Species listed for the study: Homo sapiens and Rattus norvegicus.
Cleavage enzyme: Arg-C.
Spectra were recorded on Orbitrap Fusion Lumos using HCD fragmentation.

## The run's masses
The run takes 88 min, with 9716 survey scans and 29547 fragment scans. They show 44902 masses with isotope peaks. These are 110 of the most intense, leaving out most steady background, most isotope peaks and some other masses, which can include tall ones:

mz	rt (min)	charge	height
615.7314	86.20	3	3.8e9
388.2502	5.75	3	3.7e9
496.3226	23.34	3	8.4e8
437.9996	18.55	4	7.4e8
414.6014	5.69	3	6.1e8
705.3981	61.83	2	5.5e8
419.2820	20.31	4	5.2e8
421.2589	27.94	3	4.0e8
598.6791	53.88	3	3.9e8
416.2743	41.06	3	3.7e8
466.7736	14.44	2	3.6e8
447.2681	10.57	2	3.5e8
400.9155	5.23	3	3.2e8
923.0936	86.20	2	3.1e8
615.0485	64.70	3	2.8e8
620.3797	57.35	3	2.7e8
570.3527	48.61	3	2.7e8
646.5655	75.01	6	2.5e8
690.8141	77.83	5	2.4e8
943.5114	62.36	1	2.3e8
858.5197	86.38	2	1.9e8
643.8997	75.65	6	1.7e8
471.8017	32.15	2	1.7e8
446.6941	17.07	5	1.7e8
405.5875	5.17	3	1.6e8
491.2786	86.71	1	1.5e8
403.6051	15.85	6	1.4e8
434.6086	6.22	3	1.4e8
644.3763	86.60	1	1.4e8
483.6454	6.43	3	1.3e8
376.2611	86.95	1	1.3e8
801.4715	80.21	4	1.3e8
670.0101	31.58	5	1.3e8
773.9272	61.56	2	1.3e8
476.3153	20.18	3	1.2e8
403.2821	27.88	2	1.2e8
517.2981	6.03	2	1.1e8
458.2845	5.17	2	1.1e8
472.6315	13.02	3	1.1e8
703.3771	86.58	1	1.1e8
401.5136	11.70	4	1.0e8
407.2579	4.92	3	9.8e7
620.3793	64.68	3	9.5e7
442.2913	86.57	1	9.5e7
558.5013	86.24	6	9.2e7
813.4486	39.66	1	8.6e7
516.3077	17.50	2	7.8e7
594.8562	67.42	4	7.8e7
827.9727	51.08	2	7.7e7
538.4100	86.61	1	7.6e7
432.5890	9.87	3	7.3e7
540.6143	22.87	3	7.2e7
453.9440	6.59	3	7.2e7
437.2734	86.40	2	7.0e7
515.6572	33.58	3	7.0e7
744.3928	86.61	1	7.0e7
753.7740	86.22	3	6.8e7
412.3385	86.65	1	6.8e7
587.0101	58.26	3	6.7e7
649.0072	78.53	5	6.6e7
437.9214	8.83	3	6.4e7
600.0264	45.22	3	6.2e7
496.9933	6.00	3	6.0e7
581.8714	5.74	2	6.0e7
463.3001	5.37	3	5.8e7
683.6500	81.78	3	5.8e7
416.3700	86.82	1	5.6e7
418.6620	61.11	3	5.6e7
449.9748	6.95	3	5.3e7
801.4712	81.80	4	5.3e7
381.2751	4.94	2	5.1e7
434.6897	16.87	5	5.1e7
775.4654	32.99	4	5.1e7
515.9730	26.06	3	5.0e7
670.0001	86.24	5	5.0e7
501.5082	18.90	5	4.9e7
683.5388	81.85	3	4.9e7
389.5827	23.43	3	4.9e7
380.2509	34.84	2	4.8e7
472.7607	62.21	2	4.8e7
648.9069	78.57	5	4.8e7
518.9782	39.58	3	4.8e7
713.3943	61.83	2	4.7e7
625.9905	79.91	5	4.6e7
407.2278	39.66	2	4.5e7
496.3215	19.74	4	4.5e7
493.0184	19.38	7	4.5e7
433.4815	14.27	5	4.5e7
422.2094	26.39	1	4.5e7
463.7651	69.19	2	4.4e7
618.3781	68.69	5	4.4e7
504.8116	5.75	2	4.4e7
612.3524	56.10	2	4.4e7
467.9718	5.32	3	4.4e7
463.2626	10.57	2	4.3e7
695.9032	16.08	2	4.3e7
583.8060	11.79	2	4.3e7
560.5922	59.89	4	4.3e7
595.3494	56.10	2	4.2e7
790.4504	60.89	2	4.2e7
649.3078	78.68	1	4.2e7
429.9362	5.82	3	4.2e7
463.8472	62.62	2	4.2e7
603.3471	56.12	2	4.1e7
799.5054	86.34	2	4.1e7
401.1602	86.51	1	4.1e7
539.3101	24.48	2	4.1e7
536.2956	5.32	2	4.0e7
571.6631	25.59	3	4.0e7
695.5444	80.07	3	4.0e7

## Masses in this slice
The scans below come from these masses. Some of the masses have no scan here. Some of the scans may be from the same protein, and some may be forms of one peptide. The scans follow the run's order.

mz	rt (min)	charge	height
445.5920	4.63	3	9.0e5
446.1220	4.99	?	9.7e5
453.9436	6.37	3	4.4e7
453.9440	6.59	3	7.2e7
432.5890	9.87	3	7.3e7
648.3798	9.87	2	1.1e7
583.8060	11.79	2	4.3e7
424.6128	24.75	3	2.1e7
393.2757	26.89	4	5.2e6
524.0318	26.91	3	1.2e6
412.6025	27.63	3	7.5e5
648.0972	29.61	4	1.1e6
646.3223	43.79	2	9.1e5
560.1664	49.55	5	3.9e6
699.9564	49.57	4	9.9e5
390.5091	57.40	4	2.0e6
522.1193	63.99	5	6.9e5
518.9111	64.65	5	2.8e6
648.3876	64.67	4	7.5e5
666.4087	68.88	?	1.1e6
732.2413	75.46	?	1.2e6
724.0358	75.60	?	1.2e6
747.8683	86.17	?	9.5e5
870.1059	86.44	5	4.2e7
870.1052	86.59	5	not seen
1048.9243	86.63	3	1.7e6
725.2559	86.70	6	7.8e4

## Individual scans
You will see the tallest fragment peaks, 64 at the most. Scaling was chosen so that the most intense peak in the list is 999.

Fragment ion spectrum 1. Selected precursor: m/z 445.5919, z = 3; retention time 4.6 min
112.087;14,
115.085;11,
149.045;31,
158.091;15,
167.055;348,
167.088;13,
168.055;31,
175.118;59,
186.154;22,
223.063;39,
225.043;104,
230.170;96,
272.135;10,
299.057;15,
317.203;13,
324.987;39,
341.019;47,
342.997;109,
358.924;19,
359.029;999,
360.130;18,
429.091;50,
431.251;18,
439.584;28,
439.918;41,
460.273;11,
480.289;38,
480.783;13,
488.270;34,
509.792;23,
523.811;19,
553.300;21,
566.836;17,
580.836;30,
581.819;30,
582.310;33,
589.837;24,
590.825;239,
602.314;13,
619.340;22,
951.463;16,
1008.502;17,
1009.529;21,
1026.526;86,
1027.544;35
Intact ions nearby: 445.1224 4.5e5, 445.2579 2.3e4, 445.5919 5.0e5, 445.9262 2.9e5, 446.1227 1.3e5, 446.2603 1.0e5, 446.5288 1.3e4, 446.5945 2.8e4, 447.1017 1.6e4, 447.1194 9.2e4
Shortlist:
1) [TMT6plex]-SGGGNK[TMT6plex]SNR [90%]
Protein: Nucleolar RNA helicase 2 (DDX21, Q9NR30, Homo sapiens)
Peaks accounted for: 112.087: R-NH3 immonium, 158.091: y(1)-NH3, 175.118: y(1), 230.170: cleaved tag, 272.135: y(2)-NH3, 317.203: b(1), 431.251: b(3), 439.584: parent-H2O³⁺, 439.918: parent-NH3³⁺, 460.273: a(4), 480.289: b(6)²⁺, 488.270: b(4), 509.792: y(8)²⁺, 523.811: b(7)²⁺, 580.836: b(8)²⁺, 602.314: b(5)

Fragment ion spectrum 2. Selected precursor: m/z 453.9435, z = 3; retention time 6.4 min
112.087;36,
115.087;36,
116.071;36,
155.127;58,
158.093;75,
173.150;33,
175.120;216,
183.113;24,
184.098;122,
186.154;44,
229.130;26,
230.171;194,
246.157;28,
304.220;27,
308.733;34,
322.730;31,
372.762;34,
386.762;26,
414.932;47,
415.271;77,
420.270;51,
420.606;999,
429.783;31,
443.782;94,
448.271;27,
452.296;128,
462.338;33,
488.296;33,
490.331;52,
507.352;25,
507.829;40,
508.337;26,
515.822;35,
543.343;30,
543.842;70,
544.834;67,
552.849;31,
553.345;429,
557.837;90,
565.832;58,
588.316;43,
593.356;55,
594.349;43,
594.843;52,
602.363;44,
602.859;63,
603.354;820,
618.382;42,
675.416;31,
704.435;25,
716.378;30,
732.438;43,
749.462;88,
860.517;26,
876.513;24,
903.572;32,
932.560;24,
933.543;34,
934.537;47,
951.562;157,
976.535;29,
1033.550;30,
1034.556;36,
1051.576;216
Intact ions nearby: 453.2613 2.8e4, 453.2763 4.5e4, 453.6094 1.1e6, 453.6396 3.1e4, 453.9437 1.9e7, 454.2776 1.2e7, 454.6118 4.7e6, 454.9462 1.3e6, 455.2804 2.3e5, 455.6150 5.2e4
Shortlist:
1) [TMT6plex]-GK[TMT6plex]QGGK[Succinyl]AR [40%]
Protein: Histone H2A type 1-C (H2AC6, Q93077, Homo sapiens) (or a close relative), if the peptide is right
Peaks accounted for: 112.087: R-NH3 immonium, 158.093: y(1)-NH3, 175.120: y(1), 229.130: y(2)-NH3, 230.171: cleaved tag, 246.157: y(2), 322.730: b(2)²⁺, 386.762: b(3)²⁺, 415.271: b(4)²⁺, 443.782: b(5)²⁺, 448.271: parent-NH3³⁺, 557.837: b(6)²⁺, 588.316: y(5), 593.356: b(7)²⁺, 716.378: y(6)

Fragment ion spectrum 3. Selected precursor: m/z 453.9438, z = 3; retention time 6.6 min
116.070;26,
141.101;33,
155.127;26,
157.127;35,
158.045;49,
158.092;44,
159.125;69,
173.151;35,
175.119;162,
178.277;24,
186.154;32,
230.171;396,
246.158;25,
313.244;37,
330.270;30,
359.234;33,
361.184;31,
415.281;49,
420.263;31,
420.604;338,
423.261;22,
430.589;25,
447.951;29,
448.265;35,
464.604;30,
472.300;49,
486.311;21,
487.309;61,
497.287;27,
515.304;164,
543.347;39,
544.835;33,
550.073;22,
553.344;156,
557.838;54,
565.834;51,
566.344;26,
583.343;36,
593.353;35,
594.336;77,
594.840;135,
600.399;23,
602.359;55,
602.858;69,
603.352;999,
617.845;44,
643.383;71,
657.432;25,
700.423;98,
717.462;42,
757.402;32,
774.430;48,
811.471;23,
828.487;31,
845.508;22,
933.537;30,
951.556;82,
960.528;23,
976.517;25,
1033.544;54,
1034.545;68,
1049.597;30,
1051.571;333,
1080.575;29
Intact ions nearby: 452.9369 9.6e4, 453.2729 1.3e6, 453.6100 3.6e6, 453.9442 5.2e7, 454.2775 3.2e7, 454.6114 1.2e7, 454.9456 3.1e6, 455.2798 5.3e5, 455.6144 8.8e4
Shortlist:
1) [TMT6plex]-GK[Succinyl]QGGK[TMT6plex]AR [80%]
Protein: Histone H2A type 1-C (H2AC6, Q93077, Homo sapiens) (or a close relative), if the peptide is right
Peaks accounted for: 158.092: y(1)-NH3, 175.119: y(1), 230.171: cleaved tag, 246.158: y(2), 359.234: y(5)²⁺, 423.261: y(6)²⁺, 448.265: parent-NH3³⁺, 487.309: a(2), 497.287: b(2)-H2O, 515.304: b(2), 557.838: b(6)²⁺, 593.353: b(7)²⁺, 700.423: y(5)-NH3, 717.462: y(5), 757.402: b(5), 828.487: y(6)-NH3, 845.508: y(6)

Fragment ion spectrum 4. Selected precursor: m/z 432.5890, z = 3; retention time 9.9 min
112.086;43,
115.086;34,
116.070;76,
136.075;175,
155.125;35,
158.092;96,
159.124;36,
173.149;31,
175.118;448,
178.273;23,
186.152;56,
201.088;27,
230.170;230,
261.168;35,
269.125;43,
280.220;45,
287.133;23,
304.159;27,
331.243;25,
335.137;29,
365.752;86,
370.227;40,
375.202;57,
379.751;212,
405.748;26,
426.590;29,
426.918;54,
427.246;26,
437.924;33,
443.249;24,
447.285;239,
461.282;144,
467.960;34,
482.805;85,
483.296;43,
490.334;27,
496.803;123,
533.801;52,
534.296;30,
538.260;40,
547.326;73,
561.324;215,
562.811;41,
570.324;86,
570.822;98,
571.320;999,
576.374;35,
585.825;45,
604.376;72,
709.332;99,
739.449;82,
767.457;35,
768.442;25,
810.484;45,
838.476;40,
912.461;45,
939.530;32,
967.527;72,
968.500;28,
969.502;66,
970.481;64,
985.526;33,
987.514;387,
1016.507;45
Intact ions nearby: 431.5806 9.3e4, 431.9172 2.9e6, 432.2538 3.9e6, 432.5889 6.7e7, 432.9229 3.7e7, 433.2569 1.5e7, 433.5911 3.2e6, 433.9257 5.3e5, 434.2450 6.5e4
Shortlist:
1) [TMT6plex]-K[TMT6plex]GNYAER [98%]
Protein: Histone H2A type 1-C (H2AC6, Q93077, Homo sapiens) (or a close relative)
Peaks accounted for: 112.086: R-NH3 immonium, 136.075: Y immonium, 158.092: y(1)-NH3, 175.118: y(1), 230.170: cleaved tag, 287.133: y(2)-NH3, 304.159: y(2), 335.137: GNY internal, 375.202: y(3), 379.751: b(3)²⁺, 426.590: parent-H2O³⁺, 426.918: parent-NH3³⁺, 461.282: b(4)²⁺, 496.803: b(5)²⁺, 538.260: y(4), 561.324: b(6)²⁺, 709.332: y(6)

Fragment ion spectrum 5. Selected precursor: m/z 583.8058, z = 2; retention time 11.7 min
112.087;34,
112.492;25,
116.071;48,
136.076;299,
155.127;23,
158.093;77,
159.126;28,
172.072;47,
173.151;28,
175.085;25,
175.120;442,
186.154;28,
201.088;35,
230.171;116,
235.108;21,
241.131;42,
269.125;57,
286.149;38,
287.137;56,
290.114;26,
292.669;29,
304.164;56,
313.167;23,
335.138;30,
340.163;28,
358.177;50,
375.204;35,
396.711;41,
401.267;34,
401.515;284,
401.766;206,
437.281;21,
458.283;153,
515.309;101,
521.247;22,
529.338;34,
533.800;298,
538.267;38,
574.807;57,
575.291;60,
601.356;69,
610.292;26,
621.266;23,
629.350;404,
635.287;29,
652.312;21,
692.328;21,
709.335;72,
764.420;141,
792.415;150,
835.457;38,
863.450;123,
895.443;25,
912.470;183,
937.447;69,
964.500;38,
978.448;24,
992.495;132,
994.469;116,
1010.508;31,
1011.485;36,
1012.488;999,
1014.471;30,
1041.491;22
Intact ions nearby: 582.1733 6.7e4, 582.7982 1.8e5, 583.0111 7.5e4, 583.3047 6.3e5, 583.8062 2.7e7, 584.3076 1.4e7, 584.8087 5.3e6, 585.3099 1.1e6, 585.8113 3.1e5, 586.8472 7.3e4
Compared with scan 4, this peptide measures about 129.15 Da lighter. Shared peaks include that scan's y(1), y(2), y(3), y(4) and y(6). Shifted by that mass, divided by the ion's charge: scan 4's b(4)²⁺ to 396.711.
Shortlist:
1) [TMT6plex]-K[Succinyl]GNYAER [90%]
Protein: Histone H2A type 1-C (H2AC6, Q93077, Homo sapiens) (or a close relative)
Peaks accounted for: 112.087: R-NH3 immonium, 136.076: Y immonium, 158.093: y(1)-NH3, 172.072: GN internal, 175.120: y(1), 201.088: AE internal, 230.171: cleaved tag, 235.108: YA internal, 286.149: y(2)-H2O, 287.137: y(2)-NH3, 304.164: y(2), 335.138: GNY internal, 358.177: y(3)-NH3, 375.204: y(3), 396.711: b(4)²⁺, 458.283: b(1), 515.309: b(2), 521.247: y(4)-NH3, 538.267: y(4), 574.807: parent-H2O²⁺, 575.291: parent-NH3²⁺, 601.356: a(3), 629.350: b(3), 635.287: y(5)-NH3, 652.312: y(5), 709.335: y(6), 764.420: a(4), 792.415: b(4), 835.457: a(5), 863.450: b(5), 964.500: a(6), 992.495: b(6)

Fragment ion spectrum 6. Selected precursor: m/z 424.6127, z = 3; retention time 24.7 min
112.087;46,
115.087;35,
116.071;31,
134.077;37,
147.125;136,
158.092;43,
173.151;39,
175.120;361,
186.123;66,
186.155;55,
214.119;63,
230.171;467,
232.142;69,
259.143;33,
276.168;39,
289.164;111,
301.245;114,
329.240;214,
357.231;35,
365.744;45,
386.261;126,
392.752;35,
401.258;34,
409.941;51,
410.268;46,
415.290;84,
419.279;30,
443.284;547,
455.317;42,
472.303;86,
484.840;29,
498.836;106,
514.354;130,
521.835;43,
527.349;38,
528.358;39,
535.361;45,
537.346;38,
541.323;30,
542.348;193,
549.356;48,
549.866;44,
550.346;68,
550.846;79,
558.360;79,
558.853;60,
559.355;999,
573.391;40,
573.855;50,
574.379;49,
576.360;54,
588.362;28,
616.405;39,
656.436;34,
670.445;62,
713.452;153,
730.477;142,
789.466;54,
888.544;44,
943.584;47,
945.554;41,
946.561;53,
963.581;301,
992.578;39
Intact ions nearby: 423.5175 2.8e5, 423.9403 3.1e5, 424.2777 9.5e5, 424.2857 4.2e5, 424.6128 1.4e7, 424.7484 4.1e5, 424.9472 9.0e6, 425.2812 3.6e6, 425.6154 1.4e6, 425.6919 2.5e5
Shortlist:
1) [TMT6plex]-VNVPK[TMT6plex]TR [95%]
Protein: Large ribosomal subunit protein eL42 (RPL36A, P83881, Homo sapiens) (or a close relative)
Peaks accounted for: 112.087: R-NH3 immonium, 158.092: y(1)-NH3, 175.120: y(1), 230.171: cleaved tag, 259.143: y(2)-NH3, 276.168: y(2), 301.245: a(1), 329.240: b(1), 357.231: y(4)-NH3²⁺, 365.744: y(4)²⁺, 415.290: a(2), 443.284: b(2), 472.303: y(6)²⁺, 498.836: b(5)²⁺, 514.354: a(3), 542.348: b(3), 549.356: b(6)²⁺, 616.405: y(3)-NH3, 713.452: y(4)-NH3, 730.477: y(4), 943.584: y(6)

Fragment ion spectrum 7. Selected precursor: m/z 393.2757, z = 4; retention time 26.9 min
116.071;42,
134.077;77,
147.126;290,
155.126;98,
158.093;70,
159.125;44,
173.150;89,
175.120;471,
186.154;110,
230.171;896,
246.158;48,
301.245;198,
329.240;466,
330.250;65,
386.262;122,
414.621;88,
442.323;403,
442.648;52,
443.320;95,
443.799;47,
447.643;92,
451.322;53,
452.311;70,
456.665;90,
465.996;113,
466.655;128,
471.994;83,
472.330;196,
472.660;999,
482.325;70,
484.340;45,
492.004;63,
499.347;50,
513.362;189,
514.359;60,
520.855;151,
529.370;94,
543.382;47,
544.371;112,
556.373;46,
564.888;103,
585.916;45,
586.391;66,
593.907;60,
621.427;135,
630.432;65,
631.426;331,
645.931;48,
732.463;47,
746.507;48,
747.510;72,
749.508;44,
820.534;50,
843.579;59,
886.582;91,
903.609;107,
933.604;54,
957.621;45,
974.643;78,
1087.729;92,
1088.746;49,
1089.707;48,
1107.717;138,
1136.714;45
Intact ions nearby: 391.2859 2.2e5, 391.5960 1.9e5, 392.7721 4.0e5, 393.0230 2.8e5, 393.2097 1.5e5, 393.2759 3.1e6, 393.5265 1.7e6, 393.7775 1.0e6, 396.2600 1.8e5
Shortlist:
1) [TMT6plex]-VIAPK[TMT6plex]K[TMT6plex]AR [99%]
Protein: Leydig cell tumor 10 kDa protein homolog (C19orf53, Q9UNZ5, Homo sapiens) (or a close relative)
Peaks accounted for: 158.093: y(1)-NH3, 175.120: y(1), 230.171: cleaved tag, 246.158: y(2), 301.245: a(1), 329.240: b(1), 414.621: y(7)³⁺, 442.323: b(2), 465.996: b(7)³⁺, 472.330: y(4)-NH3²⁺, 484.340: b(5)²⁺, 513.362: b(3), 520.855: y(5)-NH3²⁺, 529.370: y(5)²⁺, 556.373: y(6)-NH3²⁺, 564.888: y(6)²⁺, 586.391: y(3)-NH3, 621.427: y(7)²⁺

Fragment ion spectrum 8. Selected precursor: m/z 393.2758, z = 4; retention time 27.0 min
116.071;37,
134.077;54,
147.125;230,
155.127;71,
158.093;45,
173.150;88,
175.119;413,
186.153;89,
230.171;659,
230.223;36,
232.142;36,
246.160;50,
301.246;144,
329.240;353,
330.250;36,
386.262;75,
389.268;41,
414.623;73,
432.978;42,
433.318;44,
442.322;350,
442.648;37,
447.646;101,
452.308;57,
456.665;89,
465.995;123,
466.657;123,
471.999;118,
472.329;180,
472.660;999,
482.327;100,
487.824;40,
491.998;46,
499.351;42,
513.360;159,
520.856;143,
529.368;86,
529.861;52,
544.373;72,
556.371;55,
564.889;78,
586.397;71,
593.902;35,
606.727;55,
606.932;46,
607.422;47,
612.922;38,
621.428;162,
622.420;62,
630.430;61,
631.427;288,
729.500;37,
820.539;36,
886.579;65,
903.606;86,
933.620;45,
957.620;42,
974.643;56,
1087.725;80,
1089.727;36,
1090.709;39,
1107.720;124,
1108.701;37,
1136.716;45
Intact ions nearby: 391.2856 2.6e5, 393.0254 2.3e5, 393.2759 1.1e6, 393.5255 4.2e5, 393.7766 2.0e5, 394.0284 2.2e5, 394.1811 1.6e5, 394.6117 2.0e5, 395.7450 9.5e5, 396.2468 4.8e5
The same precursor as scan 7 and at about the same time. Recurring here: that scan's b(3), b(7)³⁺, y(1), y(2), y(5)²⁺, y(6)²⁺, y(7)²⁺ and y(7)³⁺.
Shortlist:
1) [TMT6plex]-VIAPK[TMT6plex]K[TMT6plex]AR [98%]
Protein: Leydig cell tumor 10 kDa protein homolog (C19orf53, Q9UNZ5, Homo sapiens) (or a close relative)
Peaks accounted for: 158.093: y(1)-NH3, 175.119: y(1), 230.171: cleaved tag, 246.160: y(2), 301.246: a(1), 329.240: b(1), 414.623: y(7)³⁺, 442.322: b(2), 465.995: b(7)³⁺, 472.329: y(4)-NH3²⁺, 513.360: b(3), 520.856: y(5)-NH3²⁺, 529.368: y(5)²⁺, 556.371: y(6)-NH3²⁺, 564.889: y(6)²⁺, 612.922: y(7)-NH3²⁺, 621.428: y(7)²⁺

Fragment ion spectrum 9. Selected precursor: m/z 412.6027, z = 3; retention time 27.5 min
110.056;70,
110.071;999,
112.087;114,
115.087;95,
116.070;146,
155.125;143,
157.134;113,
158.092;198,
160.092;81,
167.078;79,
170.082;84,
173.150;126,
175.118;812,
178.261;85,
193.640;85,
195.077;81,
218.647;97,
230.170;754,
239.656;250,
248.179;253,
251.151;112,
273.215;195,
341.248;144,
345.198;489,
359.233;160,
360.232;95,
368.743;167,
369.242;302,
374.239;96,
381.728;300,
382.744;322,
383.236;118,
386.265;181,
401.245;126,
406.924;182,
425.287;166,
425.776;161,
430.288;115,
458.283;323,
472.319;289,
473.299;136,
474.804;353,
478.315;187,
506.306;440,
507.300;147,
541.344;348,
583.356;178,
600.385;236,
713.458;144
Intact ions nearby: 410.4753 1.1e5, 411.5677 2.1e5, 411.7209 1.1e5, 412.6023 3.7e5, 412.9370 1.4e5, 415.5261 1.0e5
Shortlist:
1) [TMT6plex]-RHLQLAIR [99%]
Protein: Histone H2A type 1-C (H2AC6, Q93077, Homo sapiens) (or a close relative)
Peaks accounted for: 110.071: H immonium, 112.087: R-NH3 immonium, 158.092: y(1)-NH3, 175.118: y(1), 193.640: b(1)²⁺, 230.170: cleaved tag, 251.151: HL internal, 359.233: y(3), 382.744: b(4)²⁺, 386.265: b(1), 406.924: parent-NH3³⁺, 472.319: y(4), 474.804: b(6)²⁺, 506.306: b(2)-NH3, 583.356: y(5)-NH3, 600.385: y(5), 713.458: y(6)

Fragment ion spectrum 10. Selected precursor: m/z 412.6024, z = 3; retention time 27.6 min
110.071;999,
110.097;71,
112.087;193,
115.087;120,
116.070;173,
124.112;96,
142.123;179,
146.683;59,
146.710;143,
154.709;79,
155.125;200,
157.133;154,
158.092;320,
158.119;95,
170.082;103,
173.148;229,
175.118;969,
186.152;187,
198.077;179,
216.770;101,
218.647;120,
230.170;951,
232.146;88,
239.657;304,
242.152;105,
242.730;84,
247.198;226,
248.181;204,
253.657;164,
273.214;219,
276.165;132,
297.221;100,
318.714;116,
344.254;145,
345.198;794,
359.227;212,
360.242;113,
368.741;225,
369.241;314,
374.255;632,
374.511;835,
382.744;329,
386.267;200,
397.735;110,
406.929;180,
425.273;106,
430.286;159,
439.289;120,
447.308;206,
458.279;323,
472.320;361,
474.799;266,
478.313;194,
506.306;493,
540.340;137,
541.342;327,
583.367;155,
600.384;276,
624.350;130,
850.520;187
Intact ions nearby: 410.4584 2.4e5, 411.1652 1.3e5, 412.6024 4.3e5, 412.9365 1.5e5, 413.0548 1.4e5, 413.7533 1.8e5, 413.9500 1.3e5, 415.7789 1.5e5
Same precursor as scan 9 and at about the same time. The peaks in common include that scan's b(1), b(4)²⁺, b(6)²⁺, y(1), y(4) and y(5).
Shortlist:
1) [TMT6plex]-RHLQLAIR [98%]
Protein: Histone H2A type 1-C (H2AC6, Q93077, Homo sapiens) (or a close relative)
Peaks accounted for: 110.071: H immonium, 112.087: R-NH3 immonium, 158.092: y(1)-NH3, 175.118: y(1), 230.170: cleaved tag, 253.657: b(2)-NH3²⁺, 318.714: b(3)²⁺, 382.744: b(4)²⁺, 386.267: b(1), 406.929: parent-NH3³⁺, 439.289: b(5)²⁺, 472.320: y(4), 474.799: b(6)²⁺, 506.306: b(2)-NH3, 583.367: y(5)-NH3, 600.384: y(5), 850.520: y(7)

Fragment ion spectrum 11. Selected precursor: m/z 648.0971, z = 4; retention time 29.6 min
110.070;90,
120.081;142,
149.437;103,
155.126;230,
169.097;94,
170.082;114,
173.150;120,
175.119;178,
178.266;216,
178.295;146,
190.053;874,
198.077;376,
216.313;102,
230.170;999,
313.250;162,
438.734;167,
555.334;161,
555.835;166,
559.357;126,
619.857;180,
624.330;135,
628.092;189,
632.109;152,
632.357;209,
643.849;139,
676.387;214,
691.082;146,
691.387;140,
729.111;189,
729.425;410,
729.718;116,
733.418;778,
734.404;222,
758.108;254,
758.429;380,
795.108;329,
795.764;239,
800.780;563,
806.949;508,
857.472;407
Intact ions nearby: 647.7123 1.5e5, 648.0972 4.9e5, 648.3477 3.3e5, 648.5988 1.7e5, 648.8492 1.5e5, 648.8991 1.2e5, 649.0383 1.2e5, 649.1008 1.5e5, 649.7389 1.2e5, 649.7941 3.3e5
Shortlist:
1) [Acetyl]-M[Oxidation]QSNK[TMT6plex]TFNLEK[TMT6plex]QNHTPR [90%]
Protein: Non-POU domain-containing octamer-binding protein (NONO, Q15233, Homo sapiens)
Peaks accounted for: 110.070: H immonium, 120.081: F immonium, 175.119: y(1), 190.053: b(1), 230.170: cleaved tag, 438.734: b(5)²⁺, 555.334: y(7)²⁺, 555.835: y(7)²⁺+i, 619.857: y(8)²⁺, 624.330: y(5), 643.849: parent-NH3⁴⁺, 676.387: y(9)²⁺, 691.082: y(13)³⁺, 733.418: y(10)²⁺, 758.108: y(15)³⁺, 800.780: y(16)³⁺, 806.949: y(11)²⁺, 857.472: y(12)²⁺

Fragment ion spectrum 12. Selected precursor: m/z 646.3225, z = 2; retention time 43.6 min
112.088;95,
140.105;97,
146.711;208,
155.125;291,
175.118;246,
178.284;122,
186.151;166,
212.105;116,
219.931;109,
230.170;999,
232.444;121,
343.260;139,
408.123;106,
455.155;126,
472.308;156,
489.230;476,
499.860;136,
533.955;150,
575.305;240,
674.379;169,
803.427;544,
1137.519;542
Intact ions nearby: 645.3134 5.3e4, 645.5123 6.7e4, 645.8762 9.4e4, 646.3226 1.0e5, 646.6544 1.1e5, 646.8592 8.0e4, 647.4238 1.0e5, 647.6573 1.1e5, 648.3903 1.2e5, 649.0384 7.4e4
Shortlist:
1) [+229.1629]-LECVEPNCR [90%]
Protein: Large ribosomal subunit protein eL42 (RPL36A, P83881, Homo sapiens) (or a close relative)
Peaks accounted for: 112.088: R-NH3 immonium, 175.118: y(1), 230.170: cleaved tag, 343.260: b(1), 472.308: b(2), 489.230: y(4), 575.305: b(3), 674.379: b(4), 803.427: b(5)

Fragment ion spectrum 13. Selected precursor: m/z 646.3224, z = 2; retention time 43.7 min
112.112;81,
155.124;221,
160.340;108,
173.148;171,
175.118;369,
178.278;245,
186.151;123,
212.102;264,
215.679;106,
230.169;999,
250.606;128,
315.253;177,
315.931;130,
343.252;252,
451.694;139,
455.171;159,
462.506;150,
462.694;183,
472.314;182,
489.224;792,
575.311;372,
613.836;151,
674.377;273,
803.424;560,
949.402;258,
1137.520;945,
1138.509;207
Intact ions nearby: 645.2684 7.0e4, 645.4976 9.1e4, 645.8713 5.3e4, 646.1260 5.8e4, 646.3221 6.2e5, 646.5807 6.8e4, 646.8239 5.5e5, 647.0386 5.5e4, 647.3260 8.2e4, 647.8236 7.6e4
Same precursor as scan 12 and at about the same time. The peaks in common include that scan's b(1), b(3), b(4), b(5), y(1) and y(4).
Shortlist:
1) [+229.1629]-LECVEPNCR [90%]
Protein: Large ribosomal subunit protein eL42 (RPL36A, P83881, Homo sapiens) (or a close relative)
Peaks accounted for: 175.118: y(1), 230.169: cleaved tag, 343.252: b(1), 489.224: y(4), 575.311: b(3), 674.377: b(4), 803.424: b(5), 949.402: y(8)

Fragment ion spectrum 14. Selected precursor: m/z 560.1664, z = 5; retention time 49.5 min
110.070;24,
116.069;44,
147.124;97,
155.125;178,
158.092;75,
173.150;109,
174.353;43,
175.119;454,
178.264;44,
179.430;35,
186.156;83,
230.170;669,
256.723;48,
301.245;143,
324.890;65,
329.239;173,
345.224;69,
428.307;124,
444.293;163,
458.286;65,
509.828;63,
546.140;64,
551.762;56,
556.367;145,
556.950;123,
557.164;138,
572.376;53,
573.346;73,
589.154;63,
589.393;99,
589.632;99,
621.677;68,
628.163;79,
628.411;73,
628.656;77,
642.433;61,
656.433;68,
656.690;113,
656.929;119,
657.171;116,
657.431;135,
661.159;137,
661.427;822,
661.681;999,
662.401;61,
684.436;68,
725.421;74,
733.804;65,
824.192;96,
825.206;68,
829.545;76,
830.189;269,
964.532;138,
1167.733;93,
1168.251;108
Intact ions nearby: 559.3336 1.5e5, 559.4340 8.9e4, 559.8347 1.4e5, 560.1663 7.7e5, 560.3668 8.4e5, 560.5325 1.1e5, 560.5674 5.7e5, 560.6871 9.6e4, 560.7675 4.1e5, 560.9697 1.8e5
Shortlist:
1) [TMT6plex]-VVQQQK[TMT6plex]LK[TMT6plex]K[TMT6plex]NLEVGIR [99%]
Protein: Leydig cell tumor 10 kDa protein homolog (C19orf53, Q9UNZ5, Homo sapiens)
Peaks accounted for: 158.092: y(1)-NH3, 175.119: y(1), 230.170: cleaved tag, 301.245: a(1), 329.239: b(1), 345.224: y(3), 428.307: b(2), 444.293: y(4), 556.367: b(3), 573.346: y(5), 656.433: a(4), 684.436: b(4), 1168.251: b(12)-H2O²⁺

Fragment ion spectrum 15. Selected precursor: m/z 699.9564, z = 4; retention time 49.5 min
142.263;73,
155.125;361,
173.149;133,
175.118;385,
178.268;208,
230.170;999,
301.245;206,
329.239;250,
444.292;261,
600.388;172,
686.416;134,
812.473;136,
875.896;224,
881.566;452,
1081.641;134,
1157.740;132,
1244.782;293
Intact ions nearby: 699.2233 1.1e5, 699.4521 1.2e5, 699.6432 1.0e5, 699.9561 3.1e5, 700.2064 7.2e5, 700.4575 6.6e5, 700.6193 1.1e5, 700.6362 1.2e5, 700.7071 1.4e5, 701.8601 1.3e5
The same neutral mass as scan 14, in a different charge state and at about the same time. Shared peaks include scan 14's b(1), y(1) and y(4).
Shortlist:
1) [TMT6plex]-VVQQQK[TMT6plex]LK[TMT6plex]K[TMT6plex]NLEVGIR [90%]
Protein: Leydig cell tumor 10 kDa protein homolog (C19orf53, Q9UNZ5, Homo sapiens)
Peaks accounted for: 175.118: y(1), 230.170: cleaved tag, 301.245: a(1), 329.239: b(1), 444.292: y(4), 686.416: y(6), 812.473: b(5), 1157.740: y(8)

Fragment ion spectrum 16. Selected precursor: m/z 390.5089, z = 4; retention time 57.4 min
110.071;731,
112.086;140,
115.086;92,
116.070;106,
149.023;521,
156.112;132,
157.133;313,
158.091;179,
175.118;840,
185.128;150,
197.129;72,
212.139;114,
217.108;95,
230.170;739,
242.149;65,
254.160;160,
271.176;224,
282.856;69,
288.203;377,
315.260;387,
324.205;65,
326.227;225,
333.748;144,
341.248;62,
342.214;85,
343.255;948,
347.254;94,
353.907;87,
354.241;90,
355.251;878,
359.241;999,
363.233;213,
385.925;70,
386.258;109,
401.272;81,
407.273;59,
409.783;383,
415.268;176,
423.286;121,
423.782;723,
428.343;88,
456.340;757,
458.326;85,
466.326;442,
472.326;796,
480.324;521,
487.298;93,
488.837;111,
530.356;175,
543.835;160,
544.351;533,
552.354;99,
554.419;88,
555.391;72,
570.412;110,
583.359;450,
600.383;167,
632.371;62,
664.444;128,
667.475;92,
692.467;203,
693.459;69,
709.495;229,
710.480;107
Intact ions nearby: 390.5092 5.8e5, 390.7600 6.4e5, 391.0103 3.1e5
Against scan 9, this peptide measures about 323.22 Da heavier. Recurring here: scan 9's y(1), y(3), y(4) and y(5). Shifted by that mass, divided by the ion's charge: that scan's b(1) to 709.495 (b(4) here), b(1)²⁺ to 355.251 (b(4)²⁺ here), b(4)²⁺ to 544.351 (b(7)²⁺ here).
Shortlist:
1) [TMT6plex]-IIPRHLQLAIR [99%]
Protein: Histone H2A type 1-C (H2AC6, Q93077, Homo sapiens) (or a close relative)
Peaks accounted for: 110.071: H immonium, 112.086: R-NH3 immonium, 157.133: LA-CO internal, 158.091: y(1)-NH3, 175.118: y(1), 185.128: LA internal, 230.170: cleaved tag, 242.149: LQ internal, 254.160: PR internal, 271.176: y(2)-NH3, 282.856: b(5)³⁺, 288.203: y(2), 315.260: a(1), 342.214: y(3)-NH3, 343.255: b(1), 355.251: b(4)²⁺, 359.241: y(3), 363.233: b(7)³⁺, 386.258: parent-NH3⁴⁺, 415.268: b(5)-NH3²⁺, 423.782: b(5)²⁺, 428.343: a(2), 456.340: b(2), 472.326: y(4), 480.324: b(6)²⁺, 543.835: y(9)-NH3²⁺, 544.351: b(7)²⁺, 583.359: y(5)-NH3, 600.383: y(5), 692.467: b(4)-NH3, 709.495: b(4)

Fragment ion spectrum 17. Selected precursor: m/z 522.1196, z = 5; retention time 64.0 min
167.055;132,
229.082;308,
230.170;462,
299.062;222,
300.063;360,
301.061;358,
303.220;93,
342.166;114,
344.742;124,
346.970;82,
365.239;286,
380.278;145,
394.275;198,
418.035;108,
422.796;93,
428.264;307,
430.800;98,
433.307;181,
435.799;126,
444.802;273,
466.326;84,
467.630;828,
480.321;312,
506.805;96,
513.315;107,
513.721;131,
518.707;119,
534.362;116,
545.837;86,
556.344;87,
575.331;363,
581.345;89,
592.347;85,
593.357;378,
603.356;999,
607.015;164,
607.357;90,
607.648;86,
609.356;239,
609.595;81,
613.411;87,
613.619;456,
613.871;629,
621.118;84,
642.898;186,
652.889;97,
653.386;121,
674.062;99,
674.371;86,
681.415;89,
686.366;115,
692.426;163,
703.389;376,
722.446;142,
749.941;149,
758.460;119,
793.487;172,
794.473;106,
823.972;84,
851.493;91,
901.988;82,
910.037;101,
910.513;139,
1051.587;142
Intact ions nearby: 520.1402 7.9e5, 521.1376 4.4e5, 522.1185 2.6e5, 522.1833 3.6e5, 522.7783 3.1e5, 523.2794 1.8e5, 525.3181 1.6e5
Shortlist:
1) [TMT6plex]-AK[TMT6plex]AK[TMT6plex]SRSSRAGLQFPVGR at M+3 [55%]
Protein: Histone H2A type 1-C (H2AC6, Q93077, Homo sapiens) (or a close relative), if the peptide is right
Peaks accounted for: 230.170: cleaved tag, 428.264: y(4), 575.331: y(5), 686.366: y(6)-NH3, 703.389: y(6), 758.460: b(15)³⁺

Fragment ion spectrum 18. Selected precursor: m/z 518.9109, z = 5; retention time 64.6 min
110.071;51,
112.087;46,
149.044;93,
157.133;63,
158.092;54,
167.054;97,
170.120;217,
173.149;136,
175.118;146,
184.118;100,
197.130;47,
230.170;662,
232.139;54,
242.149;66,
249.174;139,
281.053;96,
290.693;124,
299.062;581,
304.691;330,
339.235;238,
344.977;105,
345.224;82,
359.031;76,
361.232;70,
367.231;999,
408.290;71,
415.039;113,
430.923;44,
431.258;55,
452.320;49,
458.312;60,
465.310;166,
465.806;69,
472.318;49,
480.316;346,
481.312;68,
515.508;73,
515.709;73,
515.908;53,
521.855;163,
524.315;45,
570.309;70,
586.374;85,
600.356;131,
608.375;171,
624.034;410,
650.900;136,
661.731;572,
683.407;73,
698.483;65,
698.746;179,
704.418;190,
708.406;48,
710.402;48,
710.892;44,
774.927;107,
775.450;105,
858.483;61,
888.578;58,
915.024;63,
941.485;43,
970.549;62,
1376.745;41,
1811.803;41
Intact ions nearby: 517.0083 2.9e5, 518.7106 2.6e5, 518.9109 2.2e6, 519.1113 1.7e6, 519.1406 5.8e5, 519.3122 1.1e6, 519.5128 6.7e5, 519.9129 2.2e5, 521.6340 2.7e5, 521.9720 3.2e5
Shortlist:
1) [TMT6plex]-HLQLAIRNDEELNK[TMT6plex]LLGR [99%]
Protein: Histone H2A type 1-C (H2AC6, Q93077, Homo sapiens) (or a close relative)
Peaks accounted for: 110.071: H immonium, 112.087: R-NH3 immonium, 158.092: y(1)-NH3, 175.118: y(1), 184.118: b(1)²⁺, 230.170: cleaved tag, 232.139: y(2), 242.149: LQ internal, 304.691: b(3)²⁺, 339.235: a(1), 345.224: y(3), 361.232: b(4)²⁺, 367.231: b(1), 408.290: y(5)²⁺, 430.923: b(9)³⁺, 431.258: b(9)³⁺+i, 452.320: a(2), 458.312: y(4), 465.310: y(6)²⁺, 480.316: b(2), 515.508: parent-NH3⁵⁺, 515.709: parent-NH3⁵⁺+i, 515.908: parent-NH3⁵⁺+2i, 521.855: y(7)²⁺, 586.374: y(8)²⁺, 600.356: y(13)³⁺, 608.375: b(3), 624.034: y(14)³⁺, 650.900: y(9)²⁺, 661.731: y(15)³⁺, 698.483: LNK[TMT6plex]L internal, 704.418: y(16)³⁺, 708.406: y(10)²⁺, 710.402: b(10)²⁺, 774.927: b(11)²⁺

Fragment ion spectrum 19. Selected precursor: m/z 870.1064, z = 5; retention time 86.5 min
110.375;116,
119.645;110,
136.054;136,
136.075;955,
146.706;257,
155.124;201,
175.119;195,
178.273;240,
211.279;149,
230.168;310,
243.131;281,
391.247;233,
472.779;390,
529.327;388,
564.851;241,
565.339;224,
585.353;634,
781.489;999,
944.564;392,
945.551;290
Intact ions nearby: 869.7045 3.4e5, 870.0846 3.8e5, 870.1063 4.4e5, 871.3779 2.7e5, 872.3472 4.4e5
Shortlist:
1) [TMT6plex]-VGAGAPVYLAAVLEYLTAEILELAGNAARDNK[TMT6plex]K[TMT6plex]TR at M+1 [60%]
Protein: Histone H2A type 1-C (H2AC6, Q93077, Homo sapiens) (or a close relative), if the peptide is right
Peaks accounted for: 136.075: Y immonium, 175.119: y(1), 585.353: b(5), 781.489: b(7)

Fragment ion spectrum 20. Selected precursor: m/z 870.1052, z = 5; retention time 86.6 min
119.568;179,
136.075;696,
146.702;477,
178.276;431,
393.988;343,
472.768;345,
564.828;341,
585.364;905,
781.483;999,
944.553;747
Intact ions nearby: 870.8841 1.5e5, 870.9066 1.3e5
Shortlist:
1) [TMT6plex]-VGAGAPVYLAAVLEYLTAEILELAGNAARDNK[TMT6plex]K[TMT6plex]TR at M+1 [55%]
Protein: Histone H2A type 1-C (H2AC6, Q93077, Homo sapiens) (or a close relative), if the peptide is right
Peaks accounted for: 136.075: Y immonium, 585.364: b(5), 781.483: b(7), 944.553: b(8)

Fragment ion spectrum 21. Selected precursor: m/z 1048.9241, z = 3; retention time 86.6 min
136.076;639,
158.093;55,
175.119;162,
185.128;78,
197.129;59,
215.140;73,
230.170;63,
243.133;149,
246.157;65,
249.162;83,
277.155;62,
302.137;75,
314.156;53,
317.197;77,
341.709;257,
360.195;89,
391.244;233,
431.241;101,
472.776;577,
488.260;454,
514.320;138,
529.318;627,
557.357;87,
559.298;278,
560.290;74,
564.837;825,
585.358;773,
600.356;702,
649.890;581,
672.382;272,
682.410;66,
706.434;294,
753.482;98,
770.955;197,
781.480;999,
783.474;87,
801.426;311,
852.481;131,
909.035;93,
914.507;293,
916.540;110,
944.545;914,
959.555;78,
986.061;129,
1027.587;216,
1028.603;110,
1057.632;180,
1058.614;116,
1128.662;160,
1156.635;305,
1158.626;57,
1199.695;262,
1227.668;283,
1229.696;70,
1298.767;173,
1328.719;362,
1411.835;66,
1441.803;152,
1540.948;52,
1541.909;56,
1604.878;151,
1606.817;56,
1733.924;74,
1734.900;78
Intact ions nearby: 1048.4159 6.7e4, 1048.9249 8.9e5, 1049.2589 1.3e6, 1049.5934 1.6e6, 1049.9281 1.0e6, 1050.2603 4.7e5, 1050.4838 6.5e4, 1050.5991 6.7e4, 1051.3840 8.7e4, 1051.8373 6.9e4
Shortlist:
1) [TMT6plex]-VGAGAPVYLAAVLEYLTAEILELAGNAAR [99%]
Protein: Histone H2A type 1-C (H2AC6, Q93077, Homo sapiens) (or a close relative)
Peaks accounted for: 136.076: Y immonium, 158.093: y(1)-NH3, 175.119: y(1), 185.128: LA internal, 197.129: PV internal, 215.140: LT internal, 230.170: cleaved tag, 243.133: LE internal, 246.157: y(2), 249.162: YL-CO internal, 277.155: YL internal, 302.137: TAE internal, 317.197: y(3), 360.195: PVY internal, 431.241: y(4), 488.260: y(5), 514.320: b(4), 559.298: y(6), 585.358: b(5), 672.382: y(7), 682.410: b(6), 753.482: a(7), 781.480: b(7), 801.426: y(8), 914.507: y(9), 944.545: b(8), 1027.587: y(10), 1057.632: b(9), 1128.662: b(10), 1156.635: y(11), 1199.695: b(11), 1227.668: y(12), 1298.767: b(12), 1328.719: y(13), 1411.835: b(13), 1441.803: y(14), 1604.878: y(15), 1733.924: y(16)

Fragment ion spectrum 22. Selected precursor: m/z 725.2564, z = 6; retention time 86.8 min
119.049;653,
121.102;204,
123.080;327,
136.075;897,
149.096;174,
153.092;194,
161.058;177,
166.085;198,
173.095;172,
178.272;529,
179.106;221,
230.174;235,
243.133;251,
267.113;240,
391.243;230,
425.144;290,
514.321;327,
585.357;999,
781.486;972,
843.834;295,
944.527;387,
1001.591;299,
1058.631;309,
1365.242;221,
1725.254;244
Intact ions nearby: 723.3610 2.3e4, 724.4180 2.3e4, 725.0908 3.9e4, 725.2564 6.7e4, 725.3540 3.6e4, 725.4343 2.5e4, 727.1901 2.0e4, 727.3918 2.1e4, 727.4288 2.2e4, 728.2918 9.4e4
Shortlist:
1) [TMT6plex]-VGAGAPVYLAAVLEYLTAEILELAGNAARDNK[TMT6plex]K[TMT6plex]TR at M+1 [60%]
Protein: Histone H2A type 1-C (H2AC6, Q93077, Homo sapiens) (or a close relative), if the peptide is right
Peaks accounted for: 136.075: Y immonium, 173.095: TA internal, 230.174: cleaved tag, 514.321: b(4), 585.357: b(5), 781.486: b(7), 843.834: y(19)³⁺, 944.527: b(8), 1001.591: y(14)²⁺

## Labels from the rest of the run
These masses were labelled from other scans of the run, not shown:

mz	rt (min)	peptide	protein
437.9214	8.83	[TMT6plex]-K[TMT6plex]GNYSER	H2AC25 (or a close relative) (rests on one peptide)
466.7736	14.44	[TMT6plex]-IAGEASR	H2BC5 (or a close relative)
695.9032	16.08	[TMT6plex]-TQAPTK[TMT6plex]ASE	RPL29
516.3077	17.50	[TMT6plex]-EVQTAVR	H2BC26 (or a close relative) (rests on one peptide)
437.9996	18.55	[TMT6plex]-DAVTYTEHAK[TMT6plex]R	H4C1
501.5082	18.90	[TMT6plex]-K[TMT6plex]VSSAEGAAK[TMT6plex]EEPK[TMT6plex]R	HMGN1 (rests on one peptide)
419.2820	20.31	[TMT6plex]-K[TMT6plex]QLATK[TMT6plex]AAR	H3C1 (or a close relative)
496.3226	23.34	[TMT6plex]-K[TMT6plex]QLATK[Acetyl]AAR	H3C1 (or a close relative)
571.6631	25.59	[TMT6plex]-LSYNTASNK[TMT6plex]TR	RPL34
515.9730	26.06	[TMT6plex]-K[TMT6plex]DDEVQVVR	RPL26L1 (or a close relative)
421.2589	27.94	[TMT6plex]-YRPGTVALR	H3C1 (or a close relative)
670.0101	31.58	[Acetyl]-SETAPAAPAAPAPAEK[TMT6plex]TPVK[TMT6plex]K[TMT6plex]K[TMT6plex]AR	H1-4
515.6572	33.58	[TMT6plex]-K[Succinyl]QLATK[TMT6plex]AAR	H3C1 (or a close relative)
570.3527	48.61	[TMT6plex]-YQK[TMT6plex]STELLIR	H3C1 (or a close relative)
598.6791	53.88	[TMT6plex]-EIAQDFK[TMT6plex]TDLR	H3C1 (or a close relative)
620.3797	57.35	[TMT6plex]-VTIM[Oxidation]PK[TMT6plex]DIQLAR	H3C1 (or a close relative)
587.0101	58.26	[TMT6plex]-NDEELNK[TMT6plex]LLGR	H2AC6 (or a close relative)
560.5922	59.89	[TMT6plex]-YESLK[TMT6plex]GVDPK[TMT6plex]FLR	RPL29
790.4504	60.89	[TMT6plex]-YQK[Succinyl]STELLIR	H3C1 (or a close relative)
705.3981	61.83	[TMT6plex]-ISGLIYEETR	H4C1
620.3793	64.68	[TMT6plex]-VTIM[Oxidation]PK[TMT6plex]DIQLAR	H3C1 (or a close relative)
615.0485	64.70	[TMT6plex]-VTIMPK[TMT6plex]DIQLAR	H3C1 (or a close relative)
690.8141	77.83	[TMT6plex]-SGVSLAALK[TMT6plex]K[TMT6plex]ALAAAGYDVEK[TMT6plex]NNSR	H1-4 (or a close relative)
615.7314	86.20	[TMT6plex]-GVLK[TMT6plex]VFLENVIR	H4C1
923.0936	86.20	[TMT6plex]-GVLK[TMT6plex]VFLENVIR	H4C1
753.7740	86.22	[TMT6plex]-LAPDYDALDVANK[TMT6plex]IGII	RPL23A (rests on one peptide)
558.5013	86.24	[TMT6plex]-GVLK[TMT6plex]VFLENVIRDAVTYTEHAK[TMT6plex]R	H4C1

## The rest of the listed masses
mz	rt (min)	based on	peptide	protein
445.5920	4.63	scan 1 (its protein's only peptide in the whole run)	[TMT6plex]-SGGGNK[TMT6plex]SNR	DDX21 (rests on one peptide)
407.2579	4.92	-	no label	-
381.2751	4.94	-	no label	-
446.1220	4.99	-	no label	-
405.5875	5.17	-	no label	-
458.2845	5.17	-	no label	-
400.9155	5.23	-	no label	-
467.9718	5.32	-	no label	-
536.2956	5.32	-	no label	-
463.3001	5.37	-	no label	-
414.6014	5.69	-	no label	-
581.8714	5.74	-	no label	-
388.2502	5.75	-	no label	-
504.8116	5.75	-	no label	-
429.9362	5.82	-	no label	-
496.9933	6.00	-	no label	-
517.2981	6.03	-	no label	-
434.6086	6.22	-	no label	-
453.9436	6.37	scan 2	[TMT6plex]-GK[TMT6plex]QGGK[Succinyl]AR (only a guess)	H2AC6 (or a close relative), if the peptide is right
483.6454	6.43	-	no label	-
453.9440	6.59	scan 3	[TMT6plex]-GK[Succinyl]QGGK[TMT6plex]AR (uncertain)	H2AC6 (or a close relative), if the peptide is right
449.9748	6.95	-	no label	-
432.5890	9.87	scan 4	[TMT6plex]-K[TMT6plex]GNYAER	H2AC6 (or a close relative)
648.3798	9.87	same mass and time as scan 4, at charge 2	[TMT6plex]-K[TMT6plex]GNYAER	H2AC6 (or a close relative)
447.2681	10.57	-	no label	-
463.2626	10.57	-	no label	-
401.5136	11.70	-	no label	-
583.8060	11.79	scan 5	[TMT6plex]-K[Succinyl]GNYAER	H2AC6 (or a close relative)
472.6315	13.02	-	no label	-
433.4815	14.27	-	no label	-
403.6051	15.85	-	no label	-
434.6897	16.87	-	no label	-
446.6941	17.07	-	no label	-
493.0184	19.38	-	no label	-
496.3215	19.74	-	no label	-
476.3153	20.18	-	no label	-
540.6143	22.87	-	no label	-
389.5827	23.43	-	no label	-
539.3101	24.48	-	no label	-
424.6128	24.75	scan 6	[TMT6plex]-VNVPK[TMT6plex]TR	RPL36A (or a close relative)
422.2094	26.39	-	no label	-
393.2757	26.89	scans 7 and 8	[TMT6plex]-VIAPK[TMT6plex]K[TMT6plex]AR	C19orf53 (or a close relative)
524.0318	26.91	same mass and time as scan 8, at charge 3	[TMT6plex]-VIAPK[TMT6plex]K[TMT6plex]AR	C19orf53 (or a close relative)
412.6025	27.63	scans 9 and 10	[TMT6plex]-RHLQLAIR	H2AC6 (or a close relative)
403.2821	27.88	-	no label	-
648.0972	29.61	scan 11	[Acetyl]-M[Oxidation]QSNK[TMT6plex]TFNLEK[TMT6plex]QNHTPR	NONO
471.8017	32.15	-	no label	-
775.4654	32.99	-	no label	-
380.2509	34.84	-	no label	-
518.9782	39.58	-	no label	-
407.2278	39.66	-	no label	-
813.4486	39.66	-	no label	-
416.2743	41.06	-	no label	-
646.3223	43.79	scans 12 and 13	[+229.1629]-LECVEPNCR	RPL36A (or a close relative)
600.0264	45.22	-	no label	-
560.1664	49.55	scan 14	[TMT6plex]-VVQQQK[TMT6plex]LK[TMT6plex]K[TMT6plex]NLEVGIR	C19orf53
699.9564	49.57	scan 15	[TMT6plex]-VVQQQK[TMT6plex]LK[TMT6plex]K[TMT6plex]NLEVGIR	C19orf53
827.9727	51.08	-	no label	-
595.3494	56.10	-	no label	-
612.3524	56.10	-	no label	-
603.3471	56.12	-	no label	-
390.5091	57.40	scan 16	[TMT6plex]-IIPRHLQLAIR	H2AC6 (or a close relative)
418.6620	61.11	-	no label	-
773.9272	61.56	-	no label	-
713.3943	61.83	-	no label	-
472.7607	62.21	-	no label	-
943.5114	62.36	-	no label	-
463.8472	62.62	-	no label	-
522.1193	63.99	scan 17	[TMT6plex]-AK[TMT6plex]AK[TMT6plex]SRSSRAGLQFPVGR at M+3 (uncertain)	H2AC6 (or a close relative), if the peptide is right
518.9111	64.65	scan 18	[TMT6plex]-HLQLAIRNDEELNK[TMT6plex]LLGR	H2AC6 (or a close relative)
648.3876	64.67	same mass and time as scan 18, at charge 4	[TMT6plex]-HLQLAIRNDEELNK[TMT6plex]LLGR	H2AC6 (or a close relative)
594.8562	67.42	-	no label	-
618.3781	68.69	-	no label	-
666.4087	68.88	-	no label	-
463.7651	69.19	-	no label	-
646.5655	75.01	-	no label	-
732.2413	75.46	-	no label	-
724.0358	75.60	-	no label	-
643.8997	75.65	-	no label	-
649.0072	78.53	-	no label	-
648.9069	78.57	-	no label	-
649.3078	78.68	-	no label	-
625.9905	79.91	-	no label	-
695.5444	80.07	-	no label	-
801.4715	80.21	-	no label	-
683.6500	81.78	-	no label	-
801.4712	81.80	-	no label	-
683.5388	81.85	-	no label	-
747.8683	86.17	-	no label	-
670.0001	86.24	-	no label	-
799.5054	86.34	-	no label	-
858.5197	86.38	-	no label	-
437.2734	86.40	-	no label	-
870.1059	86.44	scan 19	[TMT6plex]-VGAGAPVYLAAVLEYLTAEILELAGNAARDNK[TMT6plex]K[TMT6plex]TR at M+1 (uncertain)	H2AC6 (or a close relative), if the peptide is right
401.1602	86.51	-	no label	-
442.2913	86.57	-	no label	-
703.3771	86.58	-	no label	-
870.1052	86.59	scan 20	[TMT6plex]-VGAGAPVYLAAVLEYLTAEILELAGNAARDNK[TMT6plex]K[TMT6plex]TR at M+1 (uncertain)	H2AC6 (or a close relative), if the peptide is right
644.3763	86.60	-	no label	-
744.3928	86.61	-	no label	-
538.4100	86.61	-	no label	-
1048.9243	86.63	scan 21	[TMT6plex]-VGAGAPVYLAAVLEYLTAEILELAGNAAR	H2AC6 (or a close relative)
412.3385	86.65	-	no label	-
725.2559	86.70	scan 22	[TMT6plex]-VGAGAPVYLAAVLEYLTAEILELAGNAARDNK[TMT6plex]K[TMT6plex]TR at M+1 (uncertain)	H2AC6 (or a close relative), if the peptide is right
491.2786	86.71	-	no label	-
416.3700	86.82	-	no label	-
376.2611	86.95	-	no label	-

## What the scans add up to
- Scans 4, 5, 9, 10, 16, 18 and 21: 5 peptides of Histone H2A type 1-C (H2AC6, Q93077, Homo sapiens). These scans cover residues 37-72 and 79-100 of its 130 residues. Each could also come from a close relative. Scans 2, 3, 17, 19, 20 and 22 may belong here too.
- Scans 6, 12 and 13: 2 peptides of Large ribosomal subunit protein eL42 (RPL36A, P83881, Homo sapiens). These scans cover residues 2-8 and 70-78 of its 106 residues. Each could also come from a close relative.
- Scans 7, 8, 14 and 15: 2 peptides of Leydig cell tumor 10 kDa protein homolog (C19orf53, Q9UNZ5, Homo sapiens). These scans cover residues 35-58 of its 99 residues. 1 of the peptides could also come from a close relative.